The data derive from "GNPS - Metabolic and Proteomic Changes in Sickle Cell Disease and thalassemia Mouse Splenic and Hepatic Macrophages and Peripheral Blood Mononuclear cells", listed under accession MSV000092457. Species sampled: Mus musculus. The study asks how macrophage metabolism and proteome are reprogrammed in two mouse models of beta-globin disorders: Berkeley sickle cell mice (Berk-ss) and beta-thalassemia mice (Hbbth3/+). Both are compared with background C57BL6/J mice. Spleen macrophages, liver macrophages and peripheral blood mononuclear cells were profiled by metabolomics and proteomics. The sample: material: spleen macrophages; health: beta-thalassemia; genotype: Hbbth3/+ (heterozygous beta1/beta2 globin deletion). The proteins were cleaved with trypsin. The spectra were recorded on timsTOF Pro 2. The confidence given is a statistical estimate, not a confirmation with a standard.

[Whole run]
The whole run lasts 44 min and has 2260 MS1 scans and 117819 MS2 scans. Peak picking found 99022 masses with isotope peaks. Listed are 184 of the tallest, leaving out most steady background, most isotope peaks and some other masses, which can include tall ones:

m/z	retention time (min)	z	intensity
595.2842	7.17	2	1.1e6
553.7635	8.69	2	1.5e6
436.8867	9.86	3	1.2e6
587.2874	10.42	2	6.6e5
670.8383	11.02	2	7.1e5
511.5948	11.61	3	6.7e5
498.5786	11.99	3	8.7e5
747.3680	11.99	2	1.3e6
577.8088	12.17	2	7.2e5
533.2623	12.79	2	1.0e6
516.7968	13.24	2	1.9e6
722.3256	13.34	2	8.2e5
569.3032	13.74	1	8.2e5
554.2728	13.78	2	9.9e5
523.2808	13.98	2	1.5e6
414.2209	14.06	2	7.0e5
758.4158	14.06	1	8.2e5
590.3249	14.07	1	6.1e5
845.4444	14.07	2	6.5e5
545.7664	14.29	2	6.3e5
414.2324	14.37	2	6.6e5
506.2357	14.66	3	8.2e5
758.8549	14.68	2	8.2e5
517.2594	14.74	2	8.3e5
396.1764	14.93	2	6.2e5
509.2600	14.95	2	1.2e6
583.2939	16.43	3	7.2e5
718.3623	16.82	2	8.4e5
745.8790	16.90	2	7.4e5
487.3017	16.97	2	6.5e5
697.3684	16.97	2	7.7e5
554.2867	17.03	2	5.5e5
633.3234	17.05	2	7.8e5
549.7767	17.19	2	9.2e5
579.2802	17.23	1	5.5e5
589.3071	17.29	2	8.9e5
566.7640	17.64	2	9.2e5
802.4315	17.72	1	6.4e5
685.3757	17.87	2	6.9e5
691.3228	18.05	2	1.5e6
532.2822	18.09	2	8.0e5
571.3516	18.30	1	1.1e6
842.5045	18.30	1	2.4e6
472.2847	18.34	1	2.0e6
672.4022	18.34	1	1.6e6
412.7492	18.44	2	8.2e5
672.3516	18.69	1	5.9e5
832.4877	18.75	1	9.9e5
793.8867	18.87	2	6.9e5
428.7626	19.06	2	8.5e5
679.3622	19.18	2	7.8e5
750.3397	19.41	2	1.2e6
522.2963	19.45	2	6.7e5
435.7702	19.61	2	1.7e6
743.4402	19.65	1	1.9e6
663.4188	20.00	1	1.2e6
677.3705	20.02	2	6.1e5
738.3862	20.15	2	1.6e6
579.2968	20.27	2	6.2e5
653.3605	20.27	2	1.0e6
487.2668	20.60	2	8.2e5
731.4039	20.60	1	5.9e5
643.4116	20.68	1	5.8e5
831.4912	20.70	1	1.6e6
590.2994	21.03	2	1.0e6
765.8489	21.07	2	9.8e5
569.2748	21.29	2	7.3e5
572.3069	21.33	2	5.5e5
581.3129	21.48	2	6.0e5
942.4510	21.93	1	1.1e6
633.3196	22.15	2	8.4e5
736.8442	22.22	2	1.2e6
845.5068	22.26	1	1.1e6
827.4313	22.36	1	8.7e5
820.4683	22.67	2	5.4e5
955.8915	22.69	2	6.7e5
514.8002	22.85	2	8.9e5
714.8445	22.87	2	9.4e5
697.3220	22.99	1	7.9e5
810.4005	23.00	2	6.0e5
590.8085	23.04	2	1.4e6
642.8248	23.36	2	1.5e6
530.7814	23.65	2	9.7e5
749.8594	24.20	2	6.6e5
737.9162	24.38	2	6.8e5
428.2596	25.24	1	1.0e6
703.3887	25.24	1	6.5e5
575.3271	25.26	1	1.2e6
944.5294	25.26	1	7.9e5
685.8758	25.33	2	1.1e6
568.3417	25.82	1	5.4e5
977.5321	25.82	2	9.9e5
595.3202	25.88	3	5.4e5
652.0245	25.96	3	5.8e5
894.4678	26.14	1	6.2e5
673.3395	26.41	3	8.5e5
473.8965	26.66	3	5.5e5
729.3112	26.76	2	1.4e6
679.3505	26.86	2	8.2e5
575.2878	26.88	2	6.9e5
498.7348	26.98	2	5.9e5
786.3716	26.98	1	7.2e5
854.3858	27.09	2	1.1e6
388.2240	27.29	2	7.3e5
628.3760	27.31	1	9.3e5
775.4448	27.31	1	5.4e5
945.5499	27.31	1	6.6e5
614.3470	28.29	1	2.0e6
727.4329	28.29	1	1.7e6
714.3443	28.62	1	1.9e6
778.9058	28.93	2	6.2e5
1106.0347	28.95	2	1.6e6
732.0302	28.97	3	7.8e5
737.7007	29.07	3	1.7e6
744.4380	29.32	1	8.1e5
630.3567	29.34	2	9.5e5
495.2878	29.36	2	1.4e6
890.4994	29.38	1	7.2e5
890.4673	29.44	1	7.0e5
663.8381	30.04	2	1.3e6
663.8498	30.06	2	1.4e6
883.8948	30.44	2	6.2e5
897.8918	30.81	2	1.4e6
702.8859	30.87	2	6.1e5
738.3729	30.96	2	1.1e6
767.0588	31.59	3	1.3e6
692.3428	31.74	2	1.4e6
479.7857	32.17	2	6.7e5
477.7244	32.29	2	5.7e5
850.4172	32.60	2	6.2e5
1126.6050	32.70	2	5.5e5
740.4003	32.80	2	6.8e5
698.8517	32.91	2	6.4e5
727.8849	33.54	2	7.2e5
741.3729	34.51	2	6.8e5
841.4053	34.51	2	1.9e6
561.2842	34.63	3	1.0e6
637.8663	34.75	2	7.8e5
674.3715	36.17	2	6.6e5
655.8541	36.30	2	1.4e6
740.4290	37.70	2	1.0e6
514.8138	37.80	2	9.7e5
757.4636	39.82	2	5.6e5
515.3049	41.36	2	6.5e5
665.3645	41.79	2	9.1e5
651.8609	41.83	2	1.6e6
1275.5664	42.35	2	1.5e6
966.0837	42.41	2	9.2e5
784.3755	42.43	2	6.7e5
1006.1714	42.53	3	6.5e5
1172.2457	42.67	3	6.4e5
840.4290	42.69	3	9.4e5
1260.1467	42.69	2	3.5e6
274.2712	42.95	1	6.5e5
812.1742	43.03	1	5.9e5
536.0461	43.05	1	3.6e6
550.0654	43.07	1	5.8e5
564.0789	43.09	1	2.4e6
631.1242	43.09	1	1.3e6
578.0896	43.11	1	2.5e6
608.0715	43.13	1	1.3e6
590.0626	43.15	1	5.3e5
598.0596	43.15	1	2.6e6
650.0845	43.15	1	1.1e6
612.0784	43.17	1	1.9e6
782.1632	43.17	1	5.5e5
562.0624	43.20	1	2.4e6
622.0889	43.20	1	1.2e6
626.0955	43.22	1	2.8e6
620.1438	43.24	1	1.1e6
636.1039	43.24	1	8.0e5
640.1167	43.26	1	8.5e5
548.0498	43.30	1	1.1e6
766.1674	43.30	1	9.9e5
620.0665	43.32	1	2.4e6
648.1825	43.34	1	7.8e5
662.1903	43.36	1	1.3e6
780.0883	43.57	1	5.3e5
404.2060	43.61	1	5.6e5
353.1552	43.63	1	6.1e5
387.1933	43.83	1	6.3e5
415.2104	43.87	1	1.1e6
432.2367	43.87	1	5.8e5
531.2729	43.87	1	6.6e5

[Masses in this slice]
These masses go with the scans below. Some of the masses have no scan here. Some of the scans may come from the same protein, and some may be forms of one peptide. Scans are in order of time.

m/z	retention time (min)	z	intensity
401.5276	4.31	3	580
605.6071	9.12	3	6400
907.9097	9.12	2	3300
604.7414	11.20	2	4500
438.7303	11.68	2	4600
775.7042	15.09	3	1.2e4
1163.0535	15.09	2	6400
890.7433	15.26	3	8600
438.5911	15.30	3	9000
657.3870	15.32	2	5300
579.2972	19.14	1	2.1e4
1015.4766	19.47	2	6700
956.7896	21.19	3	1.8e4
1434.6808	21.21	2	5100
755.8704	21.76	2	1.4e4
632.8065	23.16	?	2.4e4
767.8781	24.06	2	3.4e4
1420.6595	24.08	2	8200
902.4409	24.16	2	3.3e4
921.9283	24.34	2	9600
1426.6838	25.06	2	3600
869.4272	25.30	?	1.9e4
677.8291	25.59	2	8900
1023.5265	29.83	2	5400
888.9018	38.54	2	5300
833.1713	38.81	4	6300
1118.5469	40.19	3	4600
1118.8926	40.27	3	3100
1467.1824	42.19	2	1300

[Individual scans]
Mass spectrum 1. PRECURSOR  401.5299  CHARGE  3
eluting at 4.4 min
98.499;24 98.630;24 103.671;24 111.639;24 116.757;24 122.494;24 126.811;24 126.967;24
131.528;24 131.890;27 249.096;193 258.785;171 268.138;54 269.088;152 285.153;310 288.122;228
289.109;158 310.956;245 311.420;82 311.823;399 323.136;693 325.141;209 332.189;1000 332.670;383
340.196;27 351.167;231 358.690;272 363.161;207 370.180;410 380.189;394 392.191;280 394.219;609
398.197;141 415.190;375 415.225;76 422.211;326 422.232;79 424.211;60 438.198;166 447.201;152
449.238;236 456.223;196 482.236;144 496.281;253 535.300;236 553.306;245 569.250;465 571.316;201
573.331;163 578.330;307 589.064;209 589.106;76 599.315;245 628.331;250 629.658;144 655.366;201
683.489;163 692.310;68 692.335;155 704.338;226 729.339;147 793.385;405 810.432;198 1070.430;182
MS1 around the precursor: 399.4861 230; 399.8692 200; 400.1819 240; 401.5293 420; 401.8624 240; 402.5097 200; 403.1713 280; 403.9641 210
Rank 1: not identified

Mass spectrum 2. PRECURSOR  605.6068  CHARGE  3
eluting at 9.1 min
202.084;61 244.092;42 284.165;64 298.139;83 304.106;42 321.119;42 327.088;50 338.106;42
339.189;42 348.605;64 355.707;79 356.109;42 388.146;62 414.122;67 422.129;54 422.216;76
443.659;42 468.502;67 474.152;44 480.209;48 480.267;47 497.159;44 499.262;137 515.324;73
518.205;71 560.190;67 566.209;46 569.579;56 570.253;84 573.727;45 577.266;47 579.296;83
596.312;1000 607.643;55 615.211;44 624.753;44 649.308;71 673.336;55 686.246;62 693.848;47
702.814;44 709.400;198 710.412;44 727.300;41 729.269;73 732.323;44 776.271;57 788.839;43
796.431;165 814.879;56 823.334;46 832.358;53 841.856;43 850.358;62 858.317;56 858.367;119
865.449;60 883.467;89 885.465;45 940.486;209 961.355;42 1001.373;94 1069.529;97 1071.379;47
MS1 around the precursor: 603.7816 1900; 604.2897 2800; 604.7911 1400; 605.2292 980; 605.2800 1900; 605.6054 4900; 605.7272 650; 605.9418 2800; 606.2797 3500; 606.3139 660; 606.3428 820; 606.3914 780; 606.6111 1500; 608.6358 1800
Rank 1: VSESDNNEGSSLPSQHK
Estimated probability: 0.99
Alternative assignments: n/a
Source protein: FYN-binding protein 1 (Fyb1, O35601)
Annotated peaks: 499.262 is y4; 596.312 is y5; 709.400 is y6; 796.431 is y7; 883.467 is y8; 940.486 is y9; 1069.529 is y10; 649.308 is y12++; 858.367 is y16++; 518.205 is b5; 579.296 is y5-NH3; 865.449 is y8-H2O; 298.139 is b3-H2O; 729.269 is b7-NH3; 858.317 is b8-NH3; 1001.373 is b10-H2O; 244.092 is NE internal; 388.146 is NEGS internal

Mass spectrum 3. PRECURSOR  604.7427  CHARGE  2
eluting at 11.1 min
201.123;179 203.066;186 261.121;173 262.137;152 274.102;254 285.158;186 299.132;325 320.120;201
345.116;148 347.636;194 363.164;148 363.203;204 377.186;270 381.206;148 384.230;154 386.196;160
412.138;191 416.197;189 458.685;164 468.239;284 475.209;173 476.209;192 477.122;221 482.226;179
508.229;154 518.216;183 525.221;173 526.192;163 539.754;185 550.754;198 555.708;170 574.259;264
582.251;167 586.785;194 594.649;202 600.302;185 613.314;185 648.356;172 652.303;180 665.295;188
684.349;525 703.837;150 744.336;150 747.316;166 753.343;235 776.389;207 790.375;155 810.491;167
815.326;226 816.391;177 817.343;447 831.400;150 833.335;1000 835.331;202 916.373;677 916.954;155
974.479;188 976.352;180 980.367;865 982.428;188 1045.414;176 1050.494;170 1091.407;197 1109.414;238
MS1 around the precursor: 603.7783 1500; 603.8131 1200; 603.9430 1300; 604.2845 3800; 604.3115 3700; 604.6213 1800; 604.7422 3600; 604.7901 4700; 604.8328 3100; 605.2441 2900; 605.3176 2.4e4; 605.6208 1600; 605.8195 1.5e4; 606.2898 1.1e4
Rank 1: VEM[+31.9898]SDM[+15.9949]SFSK
Estimated probability: 0.90
Alternative assignments: n/a
Source protein: Beta-2-microglobulin (B2m, P01887)
Annotated peaks: 381.206 is y3; 468.239 is y4; 817.343 is y7; 980.367 is y8; 1109.414 is y9; 363.203 is y3-H2O; 753.343 is y7-CH4SO; 916.373 is y8-CH4SO; 1045.414 is y9-CH4SO; 1091.407 is y9-H2O; 201.123 is a2

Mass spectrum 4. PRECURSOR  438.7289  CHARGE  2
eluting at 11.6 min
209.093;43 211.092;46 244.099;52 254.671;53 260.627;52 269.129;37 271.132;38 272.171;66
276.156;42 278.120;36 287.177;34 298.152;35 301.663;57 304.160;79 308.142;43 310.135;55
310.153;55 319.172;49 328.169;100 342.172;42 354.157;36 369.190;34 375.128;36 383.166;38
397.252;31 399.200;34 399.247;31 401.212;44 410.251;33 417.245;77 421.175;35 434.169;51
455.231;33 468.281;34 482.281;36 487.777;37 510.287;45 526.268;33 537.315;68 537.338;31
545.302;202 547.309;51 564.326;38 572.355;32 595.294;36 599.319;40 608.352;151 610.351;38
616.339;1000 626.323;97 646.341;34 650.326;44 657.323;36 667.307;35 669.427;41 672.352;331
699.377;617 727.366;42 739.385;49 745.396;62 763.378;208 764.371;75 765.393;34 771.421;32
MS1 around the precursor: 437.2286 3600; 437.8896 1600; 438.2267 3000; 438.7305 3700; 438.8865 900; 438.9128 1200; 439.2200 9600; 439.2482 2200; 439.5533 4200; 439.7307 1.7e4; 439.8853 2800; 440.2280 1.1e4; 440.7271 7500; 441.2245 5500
Rank 1: IM[+15.9949]AQIER
Estimated probability: 0.85
Alternative assignments: n/a
Source protein: SWI/SNF-related matrix-associated actin-dependent regulator of chromatin subfamily A member 5 (Smarca5, Q91ZW3) (or a close relative)
Annotated peaks: 304.160 is y2; 417.245 is y3; 545.302 is y4; 616.339 is y5; 763.378 is y6; 599.319 is y5-NH3; 699.377 is y6-CH4SO

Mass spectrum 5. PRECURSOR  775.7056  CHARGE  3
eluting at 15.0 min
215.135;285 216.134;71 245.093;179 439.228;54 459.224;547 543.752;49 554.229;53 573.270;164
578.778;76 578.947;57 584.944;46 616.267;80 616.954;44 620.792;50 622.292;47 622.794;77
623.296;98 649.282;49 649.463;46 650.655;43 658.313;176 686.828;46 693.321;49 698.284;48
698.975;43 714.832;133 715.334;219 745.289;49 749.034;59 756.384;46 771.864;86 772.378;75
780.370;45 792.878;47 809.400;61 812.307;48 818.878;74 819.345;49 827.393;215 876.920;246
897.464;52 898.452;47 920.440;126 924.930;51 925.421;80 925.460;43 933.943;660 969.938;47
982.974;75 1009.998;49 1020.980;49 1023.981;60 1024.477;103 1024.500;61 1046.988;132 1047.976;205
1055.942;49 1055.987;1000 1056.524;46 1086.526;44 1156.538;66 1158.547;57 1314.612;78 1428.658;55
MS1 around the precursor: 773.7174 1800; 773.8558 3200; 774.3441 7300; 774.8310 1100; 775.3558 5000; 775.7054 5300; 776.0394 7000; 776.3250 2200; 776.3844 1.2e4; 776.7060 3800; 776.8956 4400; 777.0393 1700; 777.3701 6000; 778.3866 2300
Rank 1: KKPSEGEEEAASAGGPQVNPM[+15.9949]PV
Estimated probability: 0.85
Alternative assignments: n/a
Source protein: Cytochrome b-245 light chain (Cyba, Q61462)
Annotated peaks: 215.135 is y2; 459.224 is y4; 573.270 is y5; 897.464 is y8; 756.384 is b7; 1156.538 is b11; 578.778 is b11++; 622.292 is b12++; 1314.612 is b13; 1428.658 is b15; 714.832 is b15++; 827.393 is b17++; 876.920 is b18++; 933.943 is b19++; 1055.987 is b21++; 818.878 is b17-NH3++; 924.930 is b19-H2O++; 925.421 is b19-NH3++; 1046.988 is b21-H2O++; 245.093 is PM[+15.9949] internal; 439.228 is PQVN internal; 715.334 is b15++ isotope

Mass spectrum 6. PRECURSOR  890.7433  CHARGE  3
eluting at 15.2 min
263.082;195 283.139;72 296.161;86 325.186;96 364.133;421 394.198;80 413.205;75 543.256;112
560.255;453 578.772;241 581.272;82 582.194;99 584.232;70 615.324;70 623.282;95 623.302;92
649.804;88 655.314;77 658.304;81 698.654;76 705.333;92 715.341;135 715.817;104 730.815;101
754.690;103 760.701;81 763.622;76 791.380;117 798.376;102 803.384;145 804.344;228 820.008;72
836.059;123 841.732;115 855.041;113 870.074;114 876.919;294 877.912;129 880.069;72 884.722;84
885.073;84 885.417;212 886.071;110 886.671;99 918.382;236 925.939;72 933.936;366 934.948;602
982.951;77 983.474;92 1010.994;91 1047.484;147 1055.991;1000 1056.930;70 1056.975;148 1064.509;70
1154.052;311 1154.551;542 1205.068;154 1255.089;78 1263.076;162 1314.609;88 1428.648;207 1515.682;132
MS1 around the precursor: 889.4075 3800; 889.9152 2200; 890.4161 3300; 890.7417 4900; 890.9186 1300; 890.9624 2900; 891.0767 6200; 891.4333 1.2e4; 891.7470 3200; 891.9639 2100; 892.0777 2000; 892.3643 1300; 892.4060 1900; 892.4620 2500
Relative to scan 5, this peptide measures about 345.11 Da heavier. The peaks in common include scan 5's b11++, b13, b15, b18++, b19++ and b21++. Moved by the same mass: that scan's y2 to 560.255 (y5 here), y4 to 804.344 (y7 here), y5 to 918.382 (y8 here).
Rank 1: KKPSEGEEEAASAGGPQVNPM[+15.9949]PVTDE
Estimated probability: 0.80
Alternative assignments: KKPSEGEEEAASAGGPQVNP[+15.9949]MPVTDE - 0.10
Source protein: Cytochrome b-245 light chain (Cyba, Q61462)
Annotated peaks under the best match: 263.082 is y2; 364.133 is y3; 560.255 is y5; 804.344 is y7; 918.382 is y8; 885.417 is b8; 543.256 is b10++; 578.772 is b11++; 1314.609 is b13; 1428.648 is b15; 876.919 is b18++; 933.936 is b19++; 1055.991 is b21++; 1154.052 is b23++; 1047.484 is b21-NH3++; 884.722 is parent-H2O+++; 885.073 is parent-NH3+++; 283.139 is GPQ internal; 325.186 is PQV internal; 1154.551 is b23++ isotope

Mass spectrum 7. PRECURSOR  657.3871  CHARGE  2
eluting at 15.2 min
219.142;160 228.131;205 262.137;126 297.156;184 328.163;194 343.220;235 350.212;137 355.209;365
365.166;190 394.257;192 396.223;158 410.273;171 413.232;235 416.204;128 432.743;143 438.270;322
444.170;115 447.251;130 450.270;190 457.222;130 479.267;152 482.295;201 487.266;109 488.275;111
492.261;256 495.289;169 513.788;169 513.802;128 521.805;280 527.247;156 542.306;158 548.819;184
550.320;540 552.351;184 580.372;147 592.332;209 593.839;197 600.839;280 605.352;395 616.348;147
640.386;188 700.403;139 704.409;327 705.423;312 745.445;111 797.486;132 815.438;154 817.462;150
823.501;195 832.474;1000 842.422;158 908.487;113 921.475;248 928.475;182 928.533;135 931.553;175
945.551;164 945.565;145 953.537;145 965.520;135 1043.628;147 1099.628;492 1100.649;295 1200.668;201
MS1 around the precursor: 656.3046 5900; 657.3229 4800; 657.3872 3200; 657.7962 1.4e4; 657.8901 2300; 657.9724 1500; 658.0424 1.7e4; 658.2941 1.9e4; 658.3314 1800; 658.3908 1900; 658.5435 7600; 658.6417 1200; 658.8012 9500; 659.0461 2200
Rank 1: LTGPIQVIHHAK
Estimated probability: 0.99
Alternative assignments: n/a
Source protein: FYN-binding protein 1 (Fyb1, O35601)
Annotated peaks: 355.209 is y3; 492.261 is y4; 605.352 is y5; 704.409 is y6; 832.474 is y7; 945.565 is y8; 521.805 is y9++; 1099.628 is y10; 550.320 is y10++; 1200.668 is y11; 600.839 is y11++; 482.295 is b5; 548.819 is b10++; 815.438 is y7-NH3; 928.533 is y8-NH3; 592.332 is y11-NH3++; 396.223 is GPIQ internal; 438.270 is PIQV internal

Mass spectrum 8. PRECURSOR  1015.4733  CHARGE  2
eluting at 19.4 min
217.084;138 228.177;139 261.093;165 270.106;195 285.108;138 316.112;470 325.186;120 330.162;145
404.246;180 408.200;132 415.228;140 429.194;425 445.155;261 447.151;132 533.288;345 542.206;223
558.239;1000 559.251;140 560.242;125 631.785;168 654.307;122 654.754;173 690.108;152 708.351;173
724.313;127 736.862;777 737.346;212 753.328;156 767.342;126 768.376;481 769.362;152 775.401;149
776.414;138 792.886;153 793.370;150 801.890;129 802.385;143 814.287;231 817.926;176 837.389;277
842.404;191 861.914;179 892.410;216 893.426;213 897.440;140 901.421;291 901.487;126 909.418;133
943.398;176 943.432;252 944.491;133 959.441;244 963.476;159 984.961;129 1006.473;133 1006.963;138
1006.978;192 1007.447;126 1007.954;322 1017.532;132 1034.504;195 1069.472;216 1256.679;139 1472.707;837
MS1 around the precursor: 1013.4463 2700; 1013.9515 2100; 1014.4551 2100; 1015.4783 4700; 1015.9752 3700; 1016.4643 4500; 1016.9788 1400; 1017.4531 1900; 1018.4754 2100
Rank 1: IDEAEPLNDEELEEKEK
Estimated probability: 0.90
Alternative assignments: n/a
Source protein: SWI/SNF-related matrix-associated actin-dependent regulator of chromatin subfamily A member 5 (Smarca5, Q91ZW3)
Annotated peaks: 404.246 is y3; 533.288 is y4; 631.785 is y10++; 1472.707 is y12; 736.862 is y12++; 901.421 is y15++; 429.194 is b4; 558.239 is b5; 768.376 is b7; 892.410 is y15-H2O++; 330.162 is a3; 1006.473 is parent-H2O++; 1006.963 is parent-NH3++; 316.112 is DEA internal; 325.186 is PLN internal; 445.155 is DEAE internal; 1006.978 is parent-H2O++ isotope

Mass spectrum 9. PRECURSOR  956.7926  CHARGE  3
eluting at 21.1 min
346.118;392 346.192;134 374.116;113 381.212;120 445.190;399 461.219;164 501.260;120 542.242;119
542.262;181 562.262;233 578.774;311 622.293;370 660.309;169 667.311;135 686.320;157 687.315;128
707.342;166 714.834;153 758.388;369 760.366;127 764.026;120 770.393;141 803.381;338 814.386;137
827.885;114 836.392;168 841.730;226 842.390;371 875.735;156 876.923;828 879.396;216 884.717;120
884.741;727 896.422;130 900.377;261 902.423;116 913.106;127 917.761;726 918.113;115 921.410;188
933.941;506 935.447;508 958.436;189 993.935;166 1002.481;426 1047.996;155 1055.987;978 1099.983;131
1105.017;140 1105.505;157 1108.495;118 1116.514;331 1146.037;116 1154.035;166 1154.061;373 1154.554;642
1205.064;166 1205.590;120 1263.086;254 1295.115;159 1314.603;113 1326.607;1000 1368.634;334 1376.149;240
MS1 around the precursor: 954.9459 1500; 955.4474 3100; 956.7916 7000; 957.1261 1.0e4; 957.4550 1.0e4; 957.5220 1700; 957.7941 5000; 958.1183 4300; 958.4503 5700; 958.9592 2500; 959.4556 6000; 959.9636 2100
Relative to scan 5, this peptide measures about 543.26 Da heavier. Shared peaks include that scan's b11++, b12++, b13, b15++, b18++, b19++ and b21++. Moved by the same mass: that scan's y2 to 758.388 (y7 here), y4 to 1002.481 (y9 here), y5 to 1116.514 (y10 here).
Rank 1: KKPSEGEEEAASAGGPQVNPM[+15.9949]PVTDEVV
Estimated probability: 0.90
Alternative assignments: n/a
Source protein: Cytochrome b-245 light chain (Cyba, Q61462)
Annotated peaks: 346.192 is y3; 461.219 is y4; 562.262 is y5; 758.388 is y7; 1002.481 is y9; 1116.514 is y10; 578.774 is b11++; 622.293 is b12++; 1314.603 is b13; 686.320 is b14++; 714.834 is b15++; 876.923 is b18++; 933.941 is b19++; 1055.987 is b21++; 1154.061 is b23++; 1326.607 is b26++; 1376.149 is b27++; 445.190 is VTDE internal; 542.242 is PVTDE internal; 542.262 is PM[+15.9949]PVT internal; 1154.554 is b23++ isotope

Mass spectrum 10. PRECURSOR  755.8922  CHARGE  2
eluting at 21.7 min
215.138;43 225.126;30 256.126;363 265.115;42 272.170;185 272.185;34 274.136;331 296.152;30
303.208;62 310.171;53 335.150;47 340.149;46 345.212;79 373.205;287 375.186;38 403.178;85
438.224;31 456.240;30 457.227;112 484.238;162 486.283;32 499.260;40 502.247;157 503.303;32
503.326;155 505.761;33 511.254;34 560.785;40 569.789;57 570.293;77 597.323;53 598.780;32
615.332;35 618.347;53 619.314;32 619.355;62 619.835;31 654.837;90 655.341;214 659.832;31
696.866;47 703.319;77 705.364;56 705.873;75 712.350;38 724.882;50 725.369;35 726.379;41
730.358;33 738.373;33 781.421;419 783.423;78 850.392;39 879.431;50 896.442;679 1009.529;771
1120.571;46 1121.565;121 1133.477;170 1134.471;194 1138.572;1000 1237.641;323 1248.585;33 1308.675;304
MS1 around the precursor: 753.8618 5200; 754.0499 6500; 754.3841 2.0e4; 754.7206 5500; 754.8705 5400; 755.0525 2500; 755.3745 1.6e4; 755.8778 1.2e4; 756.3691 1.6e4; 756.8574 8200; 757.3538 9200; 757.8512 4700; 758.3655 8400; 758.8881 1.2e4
Rank 1: TTAVEIDYDSLKR
Estimated probability: 0.99
Alternative assignments: n/a
Source protein: FYN-binding protein 1 (Fyb1, O35601)
Annotated peaks: 503.326 is y4; 618.347 is y5; 781.421 is y6; 896.442 is y7; 1009.529 is y8; 1138.572 is y9; 569.789 is y9++; 1237.641 is y10; 619.314 is y10++; 1308.675 is y11; 654.837 is y11++; 705.364 is y12++; 274.136 is b3; 373.205 is b4; 502.247 is b5; 615.332 is b6; 730.358 is b7; 879.431 is y7-NH3; 1120.571 is y9-H2O; 560.785 is y9-H2O++; 256.126 is b3-H2O; 484.238 is b5-H2O; 597.323 is b6-H2O; 712.350 is b7-H2O; 659.832 is b12-H2O++; 345.212 is a4; 457.227 is VEID internal; 570.293 is y9++ isotope

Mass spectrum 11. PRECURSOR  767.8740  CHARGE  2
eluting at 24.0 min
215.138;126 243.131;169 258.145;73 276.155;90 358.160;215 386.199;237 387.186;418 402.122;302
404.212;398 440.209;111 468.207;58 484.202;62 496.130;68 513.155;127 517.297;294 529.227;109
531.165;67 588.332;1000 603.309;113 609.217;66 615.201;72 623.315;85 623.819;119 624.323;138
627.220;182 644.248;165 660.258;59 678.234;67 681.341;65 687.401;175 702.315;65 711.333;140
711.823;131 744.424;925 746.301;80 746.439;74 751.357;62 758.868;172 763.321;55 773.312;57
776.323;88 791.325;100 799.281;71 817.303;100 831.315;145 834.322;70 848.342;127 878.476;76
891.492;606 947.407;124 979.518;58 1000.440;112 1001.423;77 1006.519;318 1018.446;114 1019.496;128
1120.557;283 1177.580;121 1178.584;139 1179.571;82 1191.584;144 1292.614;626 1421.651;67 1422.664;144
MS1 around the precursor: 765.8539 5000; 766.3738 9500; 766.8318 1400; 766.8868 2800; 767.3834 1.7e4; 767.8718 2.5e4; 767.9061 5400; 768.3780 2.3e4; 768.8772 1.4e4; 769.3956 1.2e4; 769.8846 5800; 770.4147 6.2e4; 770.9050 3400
Rank 1: IEDGNDFGVAIQEK
Estimated probability: 0.99
Alternative assignments: n/a
Source protein: Proteasome activator complex subunit 2 (Psme2, P97372)
Annotated peaks: 276.155 is y2; 404.212 is y3; 517.297 is y4; 588.332 is y5; 687.401 is y6; 744.424 is y7; 891.492 is y8; 1006.519 is y9; 1120.557 is y10; 1177.580 is y11; 1292.614 is y12; 1421.651 is y13; 711.333 is y13++; 243.131 is b2; 358.160 is b3; 529.227 is b5; 644.248 is b6; 791.325 is b7; 848.342 is b8; 947.407 is b9; 1018.446 is b10; 258.145 is y2-H2O; 386.199 is y3-H2O; 387.186 is y3-NH3; 702.315 is y13-H2O++; 627.220 is b6-NH3; 773.312 is b7-H2O; 831.315 is b8-NH3; 1000.440 is b10-H2O; 1001.423 is b10-NH3; 215.138 is a2; 763.321 is a7; 758.868 is parent-H2O++; 402.122 is DGND internal; 1178.584 is y11 isotope

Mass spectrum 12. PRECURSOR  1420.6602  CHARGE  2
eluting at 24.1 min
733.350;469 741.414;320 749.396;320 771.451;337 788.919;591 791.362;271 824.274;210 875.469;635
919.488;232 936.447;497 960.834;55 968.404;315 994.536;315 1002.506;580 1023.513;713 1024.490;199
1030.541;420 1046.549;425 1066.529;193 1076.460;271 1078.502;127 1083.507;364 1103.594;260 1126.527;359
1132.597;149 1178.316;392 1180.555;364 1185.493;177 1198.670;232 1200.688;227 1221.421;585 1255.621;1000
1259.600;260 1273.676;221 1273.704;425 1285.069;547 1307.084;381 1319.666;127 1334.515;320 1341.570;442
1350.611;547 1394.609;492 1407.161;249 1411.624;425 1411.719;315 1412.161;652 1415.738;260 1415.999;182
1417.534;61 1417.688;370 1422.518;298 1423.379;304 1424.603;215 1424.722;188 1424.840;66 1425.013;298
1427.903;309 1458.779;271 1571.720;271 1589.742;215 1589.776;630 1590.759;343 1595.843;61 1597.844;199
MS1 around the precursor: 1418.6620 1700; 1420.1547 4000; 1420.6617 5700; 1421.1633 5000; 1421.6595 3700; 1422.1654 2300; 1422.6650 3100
Rank 1: not identified

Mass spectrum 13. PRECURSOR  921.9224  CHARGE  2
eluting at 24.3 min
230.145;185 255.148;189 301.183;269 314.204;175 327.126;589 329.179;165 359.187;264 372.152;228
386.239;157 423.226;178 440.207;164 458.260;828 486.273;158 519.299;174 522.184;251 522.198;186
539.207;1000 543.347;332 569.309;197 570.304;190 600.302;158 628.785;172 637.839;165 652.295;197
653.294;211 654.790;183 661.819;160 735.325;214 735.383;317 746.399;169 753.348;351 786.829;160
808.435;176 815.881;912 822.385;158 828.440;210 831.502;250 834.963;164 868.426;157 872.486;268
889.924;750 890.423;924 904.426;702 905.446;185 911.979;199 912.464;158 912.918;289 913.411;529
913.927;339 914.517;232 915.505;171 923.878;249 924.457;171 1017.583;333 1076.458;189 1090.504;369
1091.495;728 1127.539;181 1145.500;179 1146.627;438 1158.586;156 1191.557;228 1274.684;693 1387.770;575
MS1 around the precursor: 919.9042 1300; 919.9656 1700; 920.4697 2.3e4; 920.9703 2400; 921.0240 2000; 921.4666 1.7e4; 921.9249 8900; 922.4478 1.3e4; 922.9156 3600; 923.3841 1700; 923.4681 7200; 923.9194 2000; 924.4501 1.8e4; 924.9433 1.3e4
Rank 1: [-17.0265]-QTPNDLTGEHSC[+57.0215]IM[+15.9949]LK
Estimated probability: 0.90
Alternative assignments: n/a
Source protein: RNA cytidine acetyltransferase (Nat10, Q8K224)
Annotated peaks: 904.426 is y7; 1090.504 is y9; 1191.557 is y10; 815.881 is y14++; 539.207 is b5; 652.295 is b6; 753.348 is b7; 1076.458 is b10; 522.184 is b5-NH3; 735.325 is b7-H2O; 1145.500 is b11-H2O; 889.924 is parent-CH4SO++; 912.918 is parent-H2O++; 913.411 is parent-NH3++; 890.423 is parent-CH4SO++ isotope

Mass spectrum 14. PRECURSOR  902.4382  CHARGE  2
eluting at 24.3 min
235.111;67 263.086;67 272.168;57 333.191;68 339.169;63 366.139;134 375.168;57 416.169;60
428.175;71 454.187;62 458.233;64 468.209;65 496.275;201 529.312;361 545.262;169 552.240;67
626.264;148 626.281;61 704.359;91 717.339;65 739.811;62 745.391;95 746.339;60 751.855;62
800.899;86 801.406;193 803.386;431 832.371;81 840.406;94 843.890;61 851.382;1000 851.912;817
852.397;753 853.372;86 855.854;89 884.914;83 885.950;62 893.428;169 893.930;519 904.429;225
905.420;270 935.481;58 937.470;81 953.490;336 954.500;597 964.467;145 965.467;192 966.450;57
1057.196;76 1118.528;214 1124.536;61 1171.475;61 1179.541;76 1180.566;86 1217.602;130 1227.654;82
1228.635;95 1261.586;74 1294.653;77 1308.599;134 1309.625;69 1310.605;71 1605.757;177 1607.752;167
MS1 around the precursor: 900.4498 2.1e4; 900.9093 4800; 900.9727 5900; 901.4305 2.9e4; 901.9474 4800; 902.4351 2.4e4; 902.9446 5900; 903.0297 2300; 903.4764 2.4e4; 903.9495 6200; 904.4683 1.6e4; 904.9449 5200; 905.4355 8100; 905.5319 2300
Rank 1: TPPSLENTLPQC[+57.0215]YQR
Estimated probability: 0.99
Alternative assignments: n/a
Source protein: Zinc transporter 7 (Slc30a7, Q9JKN1)
Annotated peaks: 626.264 is y4; 851.382 is y6; 964.467 is y7; 1179.541 is y9; 1308.599 is y10; 1605.757 is y13; 803.386 is y13++; 851.912 is y14++; 496.275 is b5; 840.406 is b8; 953.490 is b9; 746.339 is y12-NH3++; 935.481 is b9-H2O; 893.428 is parent-H2O++; 893.930 is parent-NH3++

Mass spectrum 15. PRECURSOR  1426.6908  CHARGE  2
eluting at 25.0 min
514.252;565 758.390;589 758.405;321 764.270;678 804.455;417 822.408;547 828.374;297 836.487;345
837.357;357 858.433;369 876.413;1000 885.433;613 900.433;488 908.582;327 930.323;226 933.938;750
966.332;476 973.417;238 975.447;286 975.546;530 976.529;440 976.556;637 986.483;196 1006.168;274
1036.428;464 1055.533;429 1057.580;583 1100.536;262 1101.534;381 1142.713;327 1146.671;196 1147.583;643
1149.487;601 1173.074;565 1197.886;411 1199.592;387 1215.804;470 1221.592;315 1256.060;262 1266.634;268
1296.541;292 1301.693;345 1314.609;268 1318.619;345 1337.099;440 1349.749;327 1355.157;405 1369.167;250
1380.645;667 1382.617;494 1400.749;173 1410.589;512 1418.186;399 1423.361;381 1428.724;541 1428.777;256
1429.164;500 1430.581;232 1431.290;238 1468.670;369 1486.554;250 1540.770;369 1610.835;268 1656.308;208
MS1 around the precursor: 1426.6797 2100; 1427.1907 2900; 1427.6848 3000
Compared with scan 9, the neutral mass is about 15.99 Da lighter. Shared peaks include that scan's b13, b19++ and y7. Shifted by that mass, divided by the ion's charge: scan 9's b26++ to 1318.619, y9 to 986.483, y10 to 1100.536.
Rank 1: KKPSEGEEEAASAGGPQVNPMPVTDEVV
Estimated probability: 0.90
Alternative assignments: n/a
Source protein: Cytochrome b-245 light chain (Cyba, Q61462)
Annotated peaks: 758.390 is y7; 986.483 is y9; 1100.536 is y10; 1199.592 is y11; 885.433 is b8; 1314.609 is b13; 933.938 is b19++; 1318.619 is b26++; 1418.186 is parent-NH3++

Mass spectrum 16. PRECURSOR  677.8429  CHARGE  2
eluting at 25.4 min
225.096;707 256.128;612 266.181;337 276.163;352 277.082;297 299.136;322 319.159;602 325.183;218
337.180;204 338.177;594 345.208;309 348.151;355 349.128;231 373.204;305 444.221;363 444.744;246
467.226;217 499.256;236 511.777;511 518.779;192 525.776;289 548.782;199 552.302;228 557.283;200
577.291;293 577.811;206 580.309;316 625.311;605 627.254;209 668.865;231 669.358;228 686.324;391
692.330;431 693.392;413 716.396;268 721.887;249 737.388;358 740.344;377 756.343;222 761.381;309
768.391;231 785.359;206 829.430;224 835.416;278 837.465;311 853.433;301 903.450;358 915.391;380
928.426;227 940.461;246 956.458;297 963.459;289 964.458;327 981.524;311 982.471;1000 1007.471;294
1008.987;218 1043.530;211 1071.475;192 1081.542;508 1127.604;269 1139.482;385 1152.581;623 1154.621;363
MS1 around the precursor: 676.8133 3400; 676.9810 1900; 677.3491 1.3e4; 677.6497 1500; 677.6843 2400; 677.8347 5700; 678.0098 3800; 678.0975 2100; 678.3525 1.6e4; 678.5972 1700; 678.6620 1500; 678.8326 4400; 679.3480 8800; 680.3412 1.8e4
Compared with scan 10, the neutral mass is about 156.10 Da lighter. Recurring here: scan 10's b4. Shifted by that mass: that scan's y6 to 625.311 (y5 here), y7 to 740.344 (y6 here), y8 to 853.433 (y7 here), y9 to 982.471 (y8 here), y10 to 1081.542 (y9 here).
Rank 1: TTAVEIDYDSLK
Estimated probability: 0.99
Alternative assignments: n/a
Source protein: FYN-binding protein 1 (Fyb1, O35601)
Annotated peaks: 625.311 is y5; 740.344 is y6; 853.433 is y7; 982.471 is y8; 1081.542 is y9; 1152.581 is y10; 373.204 is b4; 835.416 is y7-H2O; 964.458 is y8-H2O; 256.128 is b3-H2O

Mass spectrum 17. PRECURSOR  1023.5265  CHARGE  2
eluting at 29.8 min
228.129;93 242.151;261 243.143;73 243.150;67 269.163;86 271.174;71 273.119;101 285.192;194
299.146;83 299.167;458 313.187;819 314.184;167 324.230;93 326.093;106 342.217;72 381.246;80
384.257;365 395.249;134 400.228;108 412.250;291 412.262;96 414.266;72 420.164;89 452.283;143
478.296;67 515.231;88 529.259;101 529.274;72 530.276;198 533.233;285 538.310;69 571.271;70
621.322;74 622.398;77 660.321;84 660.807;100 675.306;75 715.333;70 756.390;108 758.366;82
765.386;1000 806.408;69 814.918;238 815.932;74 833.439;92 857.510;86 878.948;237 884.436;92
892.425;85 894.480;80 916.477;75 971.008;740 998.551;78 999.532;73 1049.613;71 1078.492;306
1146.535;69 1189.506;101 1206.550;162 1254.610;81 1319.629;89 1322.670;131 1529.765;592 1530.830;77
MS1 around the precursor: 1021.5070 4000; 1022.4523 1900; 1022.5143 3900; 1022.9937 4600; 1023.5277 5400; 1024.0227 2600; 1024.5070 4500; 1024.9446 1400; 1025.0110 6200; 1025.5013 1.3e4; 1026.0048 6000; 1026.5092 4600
Rank 1: TDGLVSLLTTSKDADEPQR
Estimated probability: 0.60
Alternative assignments: n/a
Source protein: Galactokinase (Galk1, Q9R0N0), if the peptide is right
Annotated peaks: 400.228 is y3; 529.274 is y4; 715.333 is y6; 1146.535 is y10; 814.918 is b16-H2O++

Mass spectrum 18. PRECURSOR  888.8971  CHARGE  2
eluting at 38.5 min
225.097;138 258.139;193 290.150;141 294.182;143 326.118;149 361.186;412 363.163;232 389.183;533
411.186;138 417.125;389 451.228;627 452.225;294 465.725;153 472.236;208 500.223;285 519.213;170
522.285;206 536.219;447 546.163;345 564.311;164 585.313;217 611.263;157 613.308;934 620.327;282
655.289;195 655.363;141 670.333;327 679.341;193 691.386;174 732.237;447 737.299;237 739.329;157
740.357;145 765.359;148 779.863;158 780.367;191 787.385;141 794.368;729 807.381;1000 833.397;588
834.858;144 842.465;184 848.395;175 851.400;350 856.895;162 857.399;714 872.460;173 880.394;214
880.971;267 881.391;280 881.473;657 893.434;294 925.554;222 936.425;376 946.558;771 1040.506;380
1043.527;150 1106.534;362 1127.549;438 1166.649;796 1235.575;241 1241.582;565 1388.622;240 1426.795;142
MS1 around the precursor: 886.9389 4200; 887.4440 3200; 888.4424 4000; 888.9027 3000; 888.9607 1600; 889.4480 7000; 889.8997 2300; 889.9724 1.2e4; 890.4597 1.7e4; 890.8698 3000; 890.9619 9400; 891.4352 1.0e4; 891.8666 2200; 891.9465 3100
Rank 1: none found

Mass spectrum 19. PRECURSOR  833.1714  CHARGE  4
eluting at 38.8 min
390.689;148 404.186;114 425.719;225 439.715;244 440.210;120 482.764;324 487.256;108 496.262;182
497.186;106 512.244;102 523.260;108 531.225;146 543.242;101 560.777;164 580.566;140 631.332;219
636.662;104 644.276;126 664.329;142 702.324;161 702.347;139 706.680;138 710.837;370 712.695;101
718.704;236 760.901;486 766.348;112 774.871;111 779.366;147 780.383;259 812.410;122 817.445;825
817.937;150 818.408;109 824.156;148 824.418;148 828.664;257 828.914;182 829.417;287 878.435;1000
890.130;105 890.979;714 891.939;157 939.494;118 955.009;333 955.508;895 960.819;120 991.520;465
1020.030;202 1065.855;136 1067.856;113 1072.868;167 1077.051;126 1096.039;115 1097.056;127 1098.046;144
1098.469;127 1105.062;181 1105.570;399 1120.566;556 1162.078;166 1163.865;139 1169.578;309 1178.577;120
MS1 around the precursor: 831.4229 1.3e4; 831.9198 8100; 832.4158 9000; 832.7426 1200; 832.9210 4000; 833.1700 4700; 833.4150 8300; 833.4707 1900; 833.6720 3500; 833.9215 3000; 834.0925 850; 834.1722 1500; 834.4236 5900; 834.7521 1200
Rank 1: no peptide assigned

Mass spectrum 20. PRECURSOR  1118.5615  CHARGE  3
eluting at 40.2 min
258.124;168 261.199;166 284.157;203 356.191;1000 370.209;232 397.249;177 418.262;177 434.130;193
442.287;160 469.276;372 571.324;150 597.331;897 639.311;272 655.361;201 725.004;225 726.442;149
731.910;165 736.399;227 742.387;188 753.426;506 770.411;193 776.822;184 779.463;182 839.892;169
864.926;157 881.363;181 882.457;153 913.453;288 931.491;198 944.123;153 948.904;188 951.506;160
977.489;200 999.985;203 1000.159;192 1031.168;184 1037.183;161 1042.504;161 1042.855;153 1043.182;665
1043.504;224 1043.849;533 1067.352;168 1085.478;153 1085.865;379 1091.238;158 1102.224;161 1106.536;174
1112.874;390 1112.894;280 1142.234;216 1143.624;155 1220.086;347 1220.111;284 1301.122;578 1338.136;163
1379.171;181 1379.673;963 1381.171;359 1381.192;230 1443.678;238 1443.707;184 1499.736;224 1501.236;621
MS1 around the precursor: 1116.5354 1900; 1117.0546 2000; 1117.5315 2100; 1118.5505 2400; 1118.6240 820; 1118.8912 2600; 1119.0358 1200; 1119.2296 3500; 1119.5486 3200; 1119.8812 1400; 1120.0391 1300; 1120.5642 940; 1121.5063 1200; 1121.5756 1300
Rank 1: VQQLQGVYNLQEQHFWTLC[+57.0215]SDVYVGTLK
Estimated probability: 0.90
Alternative assignments: n/a
Source protein: Zinc transporter 7 (Slc30a7, Q9JKN1)
Annotated peaks: 418.262 is y4; 779.463 is y7; 913.453 is y15++; 977.489 is y16++; 1301.122 is y21++; 1379.171 is y23++; 1499.736 is y25++; 1000.159 is y25+++; 356.191 is b3; 469.276 is b4; 597.331 is b5; 753.426 is b7; 1143.624 is b10; 999.985 is b16++; 736.399 is b7-NH3; 1112.874 is parent-NH3+++; 370.209 is QQL internal

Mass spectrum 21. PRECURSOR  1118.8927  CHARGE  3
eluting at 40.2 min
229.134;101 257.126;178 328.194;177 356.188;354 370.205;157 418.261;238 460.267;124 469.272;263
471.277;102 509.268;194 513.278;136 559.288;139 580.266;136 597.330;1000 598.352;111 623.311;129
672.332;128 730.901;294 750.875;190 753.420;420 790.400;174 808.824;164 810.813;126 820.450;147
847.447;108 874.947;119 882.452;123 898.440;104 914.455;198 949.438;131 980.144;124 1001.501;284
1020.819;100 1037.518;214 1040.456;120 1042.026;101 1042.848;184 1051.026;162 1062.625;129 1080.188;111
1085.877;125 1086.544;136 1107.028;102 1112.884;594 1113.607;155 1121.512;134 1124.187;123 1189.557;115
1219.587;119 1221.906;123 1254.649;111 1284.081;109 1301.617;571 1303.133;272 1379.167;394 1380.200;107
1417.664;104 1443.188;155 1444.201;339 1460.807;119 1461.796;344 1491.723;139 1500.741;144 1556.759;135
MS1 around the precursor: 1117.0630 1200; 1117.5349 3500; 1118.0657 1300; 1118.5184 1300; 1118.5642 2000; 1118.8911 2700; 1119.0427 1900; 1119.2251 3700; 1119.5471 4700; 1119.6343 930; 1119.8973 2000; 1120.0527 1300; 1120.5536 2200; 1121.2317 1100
Rank 1: no confident match

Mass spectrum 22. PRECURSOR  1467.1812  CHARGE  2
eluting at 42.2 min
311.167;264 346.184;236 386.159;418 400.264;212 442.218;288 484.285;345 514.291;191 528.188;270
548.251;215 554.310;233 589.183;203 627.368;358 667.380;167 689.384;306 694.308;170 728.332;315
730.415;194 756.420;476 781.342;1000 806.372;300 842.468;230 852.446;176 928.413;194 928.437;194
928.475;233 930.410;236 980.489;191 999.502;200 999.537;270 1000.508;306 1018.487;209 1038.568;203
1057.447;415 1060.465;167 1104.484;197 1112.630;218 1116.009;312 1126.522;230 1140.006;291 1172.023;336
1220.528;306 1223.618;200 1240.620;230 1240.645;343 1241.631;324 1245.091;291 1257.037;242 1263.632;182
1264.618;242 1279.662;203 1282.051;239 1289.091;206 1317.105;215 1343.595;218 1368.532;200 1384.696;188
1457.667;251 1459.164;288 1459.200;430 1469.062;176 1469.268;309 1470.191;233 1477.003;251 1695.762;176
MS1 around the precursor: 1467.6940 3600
Rank 1: EITLAVENELQGSVTEYEFSQDEFR
Estimated probability: 0.90
Alternative assignments: n/a
Source protein: Nuclear pore complex protein Nup160 (Nup160, Q9Z0W3)
Annotated peaks: 694.308 is y5; 781.342 is y6; 928.413 is y7; 1057.447 is y8; 1220.528 is y9; 627.368 is b6; 756.420 is b7; 999.502 is b9; 1240.645 is b11; 1384.696 is b13; 548.251 is y4-H2O; 852.446 is b8-H2O; 1223.618 is b11-NH3; 1279.662 is b12-H2O

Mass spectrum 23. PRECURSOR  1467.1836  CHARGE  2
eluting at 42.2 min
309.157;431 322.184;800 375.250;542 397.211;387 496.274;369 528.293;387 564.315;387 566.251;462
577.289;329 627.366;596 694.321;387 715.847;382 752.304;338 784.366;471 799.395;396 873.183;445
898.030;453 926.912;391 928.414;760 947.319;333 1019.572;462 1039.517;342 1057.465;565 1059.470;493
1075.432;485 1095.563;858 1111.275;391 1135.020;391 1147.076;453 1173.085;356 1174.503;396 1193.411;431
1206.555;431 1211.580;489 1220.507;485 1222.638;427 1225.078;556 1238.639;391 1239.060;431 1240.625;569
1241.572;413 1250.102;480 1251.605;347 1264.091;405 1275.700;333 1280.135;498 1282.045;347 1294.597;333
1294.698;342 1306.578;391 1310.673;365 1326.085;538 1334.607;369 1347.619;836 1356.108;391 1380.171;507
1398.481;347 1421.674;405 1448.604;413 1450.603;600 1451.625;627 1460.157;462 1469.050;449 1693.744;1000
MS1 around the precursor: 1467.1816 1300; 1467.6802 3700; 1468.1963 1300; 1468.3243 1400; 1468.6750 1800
Same precursor as scan 22 and at about the same time. Shared peaks include scan 22's b6, b11, y5, y7, y8 and y9.
Rank 1: EITLAVENELQGSVTEYEFSQDEFR
Estimated probability: 0.90
Alternative assignments: n/a
Source protein: Nuclear pore complex protein Nup160 (Nup160, Q9Z0W3)
Annotated peaks: 322.184 is y2; 566.251 is y4; 694.321 is y5; 928.414 is y7; 1057.465 is y8; 1220.507 is y9; 1450.603 is y11; 1693.744 is y14; 1239.060 is y21++; 528.293 is b5; 627.366 is b6; 1240.625 is b11; 1095.563 is b10-NH3; 1222.638 is b11-H2O

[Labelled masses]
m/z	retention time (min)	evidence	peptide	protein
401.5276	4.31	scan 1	unknown	-
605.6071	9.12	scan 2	VSESDNNEGSSLPSQHK	Fyb1
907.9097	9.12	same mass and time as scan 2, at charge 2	VSESDNNEGSSLPSQHK	Fyb1
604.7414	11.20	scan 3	VEM[+31.9898]SDM[+15.9949]SFSK	B2m
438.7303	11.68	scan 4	IM[+15.9949]AQIER	Smarca5 (or a close relative)
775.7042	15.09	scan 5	KKPSEGEEEAASAGGPQVNPM[+15.9949]PV	Cyba
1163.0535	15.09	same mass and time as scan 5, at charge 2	KKPSEGEEEAASAGGPQVNPM[+15.9949]PV	Cyba
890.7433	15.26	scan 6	KKPSEGEEEAASAGGPQVNPM[+15.9949]PVTDE (site uncertain)	Cyba
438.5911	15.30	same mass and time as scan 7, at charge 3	LTGPIQVIHHAK	Fyb1
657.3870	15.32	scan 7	LTGPIQVIHHAK	Fyb1
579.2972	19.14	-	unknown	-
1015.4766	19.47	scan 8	IDEAEPLNDEELEEKEK	Smarca5
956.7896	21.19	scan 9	KKPSEGEEEAASAGGPQVNPM[+15.9949]PVTDEVV	Cyba
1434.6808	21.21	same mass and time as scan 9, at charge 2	KKPSEGEEEAASAGGPQVNPM[+15.9949]PVTDEVV	Cyba
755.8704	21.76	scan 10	TTAVEIDYDSLKR	Fyb1
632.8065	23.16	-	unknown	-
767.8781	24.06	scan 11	IEDGNDFGVAIQEK	Psme2
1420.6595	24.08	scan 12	unknown	-
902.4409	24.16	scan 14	TPPSLENTLPQC[+57.0215]YQR	Slc30a7
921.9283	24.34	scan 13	[-17.0265]-QTPNDLTGEHSC[+57.0215]IM[+15.9949]LK	Nat10
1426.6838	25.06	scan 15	KKPSEGEEEAASAGGPQVNPMPVTDEVV	Cyba
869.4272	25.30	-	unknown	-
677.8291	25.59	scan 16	TTAVEIDYDSLK	Fyb1
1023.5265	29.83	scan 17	TDGLVSLLTTSKDADEPQR (uncertain)	Galk1, if the peptide is right
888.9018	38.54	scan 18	unknown	-
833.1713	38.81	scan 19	unknown	-
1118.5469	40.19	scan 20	VQQLQGVYNLQEQHFWTLC[+57.0215]SDVYVGTLK	Slc30a7
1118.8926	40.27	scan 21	unknown	-
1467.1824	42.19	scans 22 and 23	EITLAVENELQGSVTEYEFSQDEFR	Nup160

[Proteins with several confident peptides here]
- Scans 2, 7, 10 and 16: 4 peptides of FYN-binding protein 1 (Fyb1, O35601). These scans cover residues 494-505, 552-564 and 662-678 of its 819 residues.
- Scans 4 and 8: 2 peptides of SWI/SNF-related matrix-associated actin-dependent regulator of chromatin subfamily A member 5 (Smarca5, Q91ZW3). These scans cover residues 819-835 and 899-905 of its 1051 residues. 1 of the peptides could also come from a close relative.
- Scans 5, 6, 9 and 15: 3 peptides of Cytochrome b-245 light chain (Cyba, Q61462). These scans cover residues 165-192 of its 192 residues.
- Scans 14 and 20: 2 peptides of Zinc transporter 7 (Slc30a7, Q9JKN1). These scans cover residues 299-341 of its 378 residues.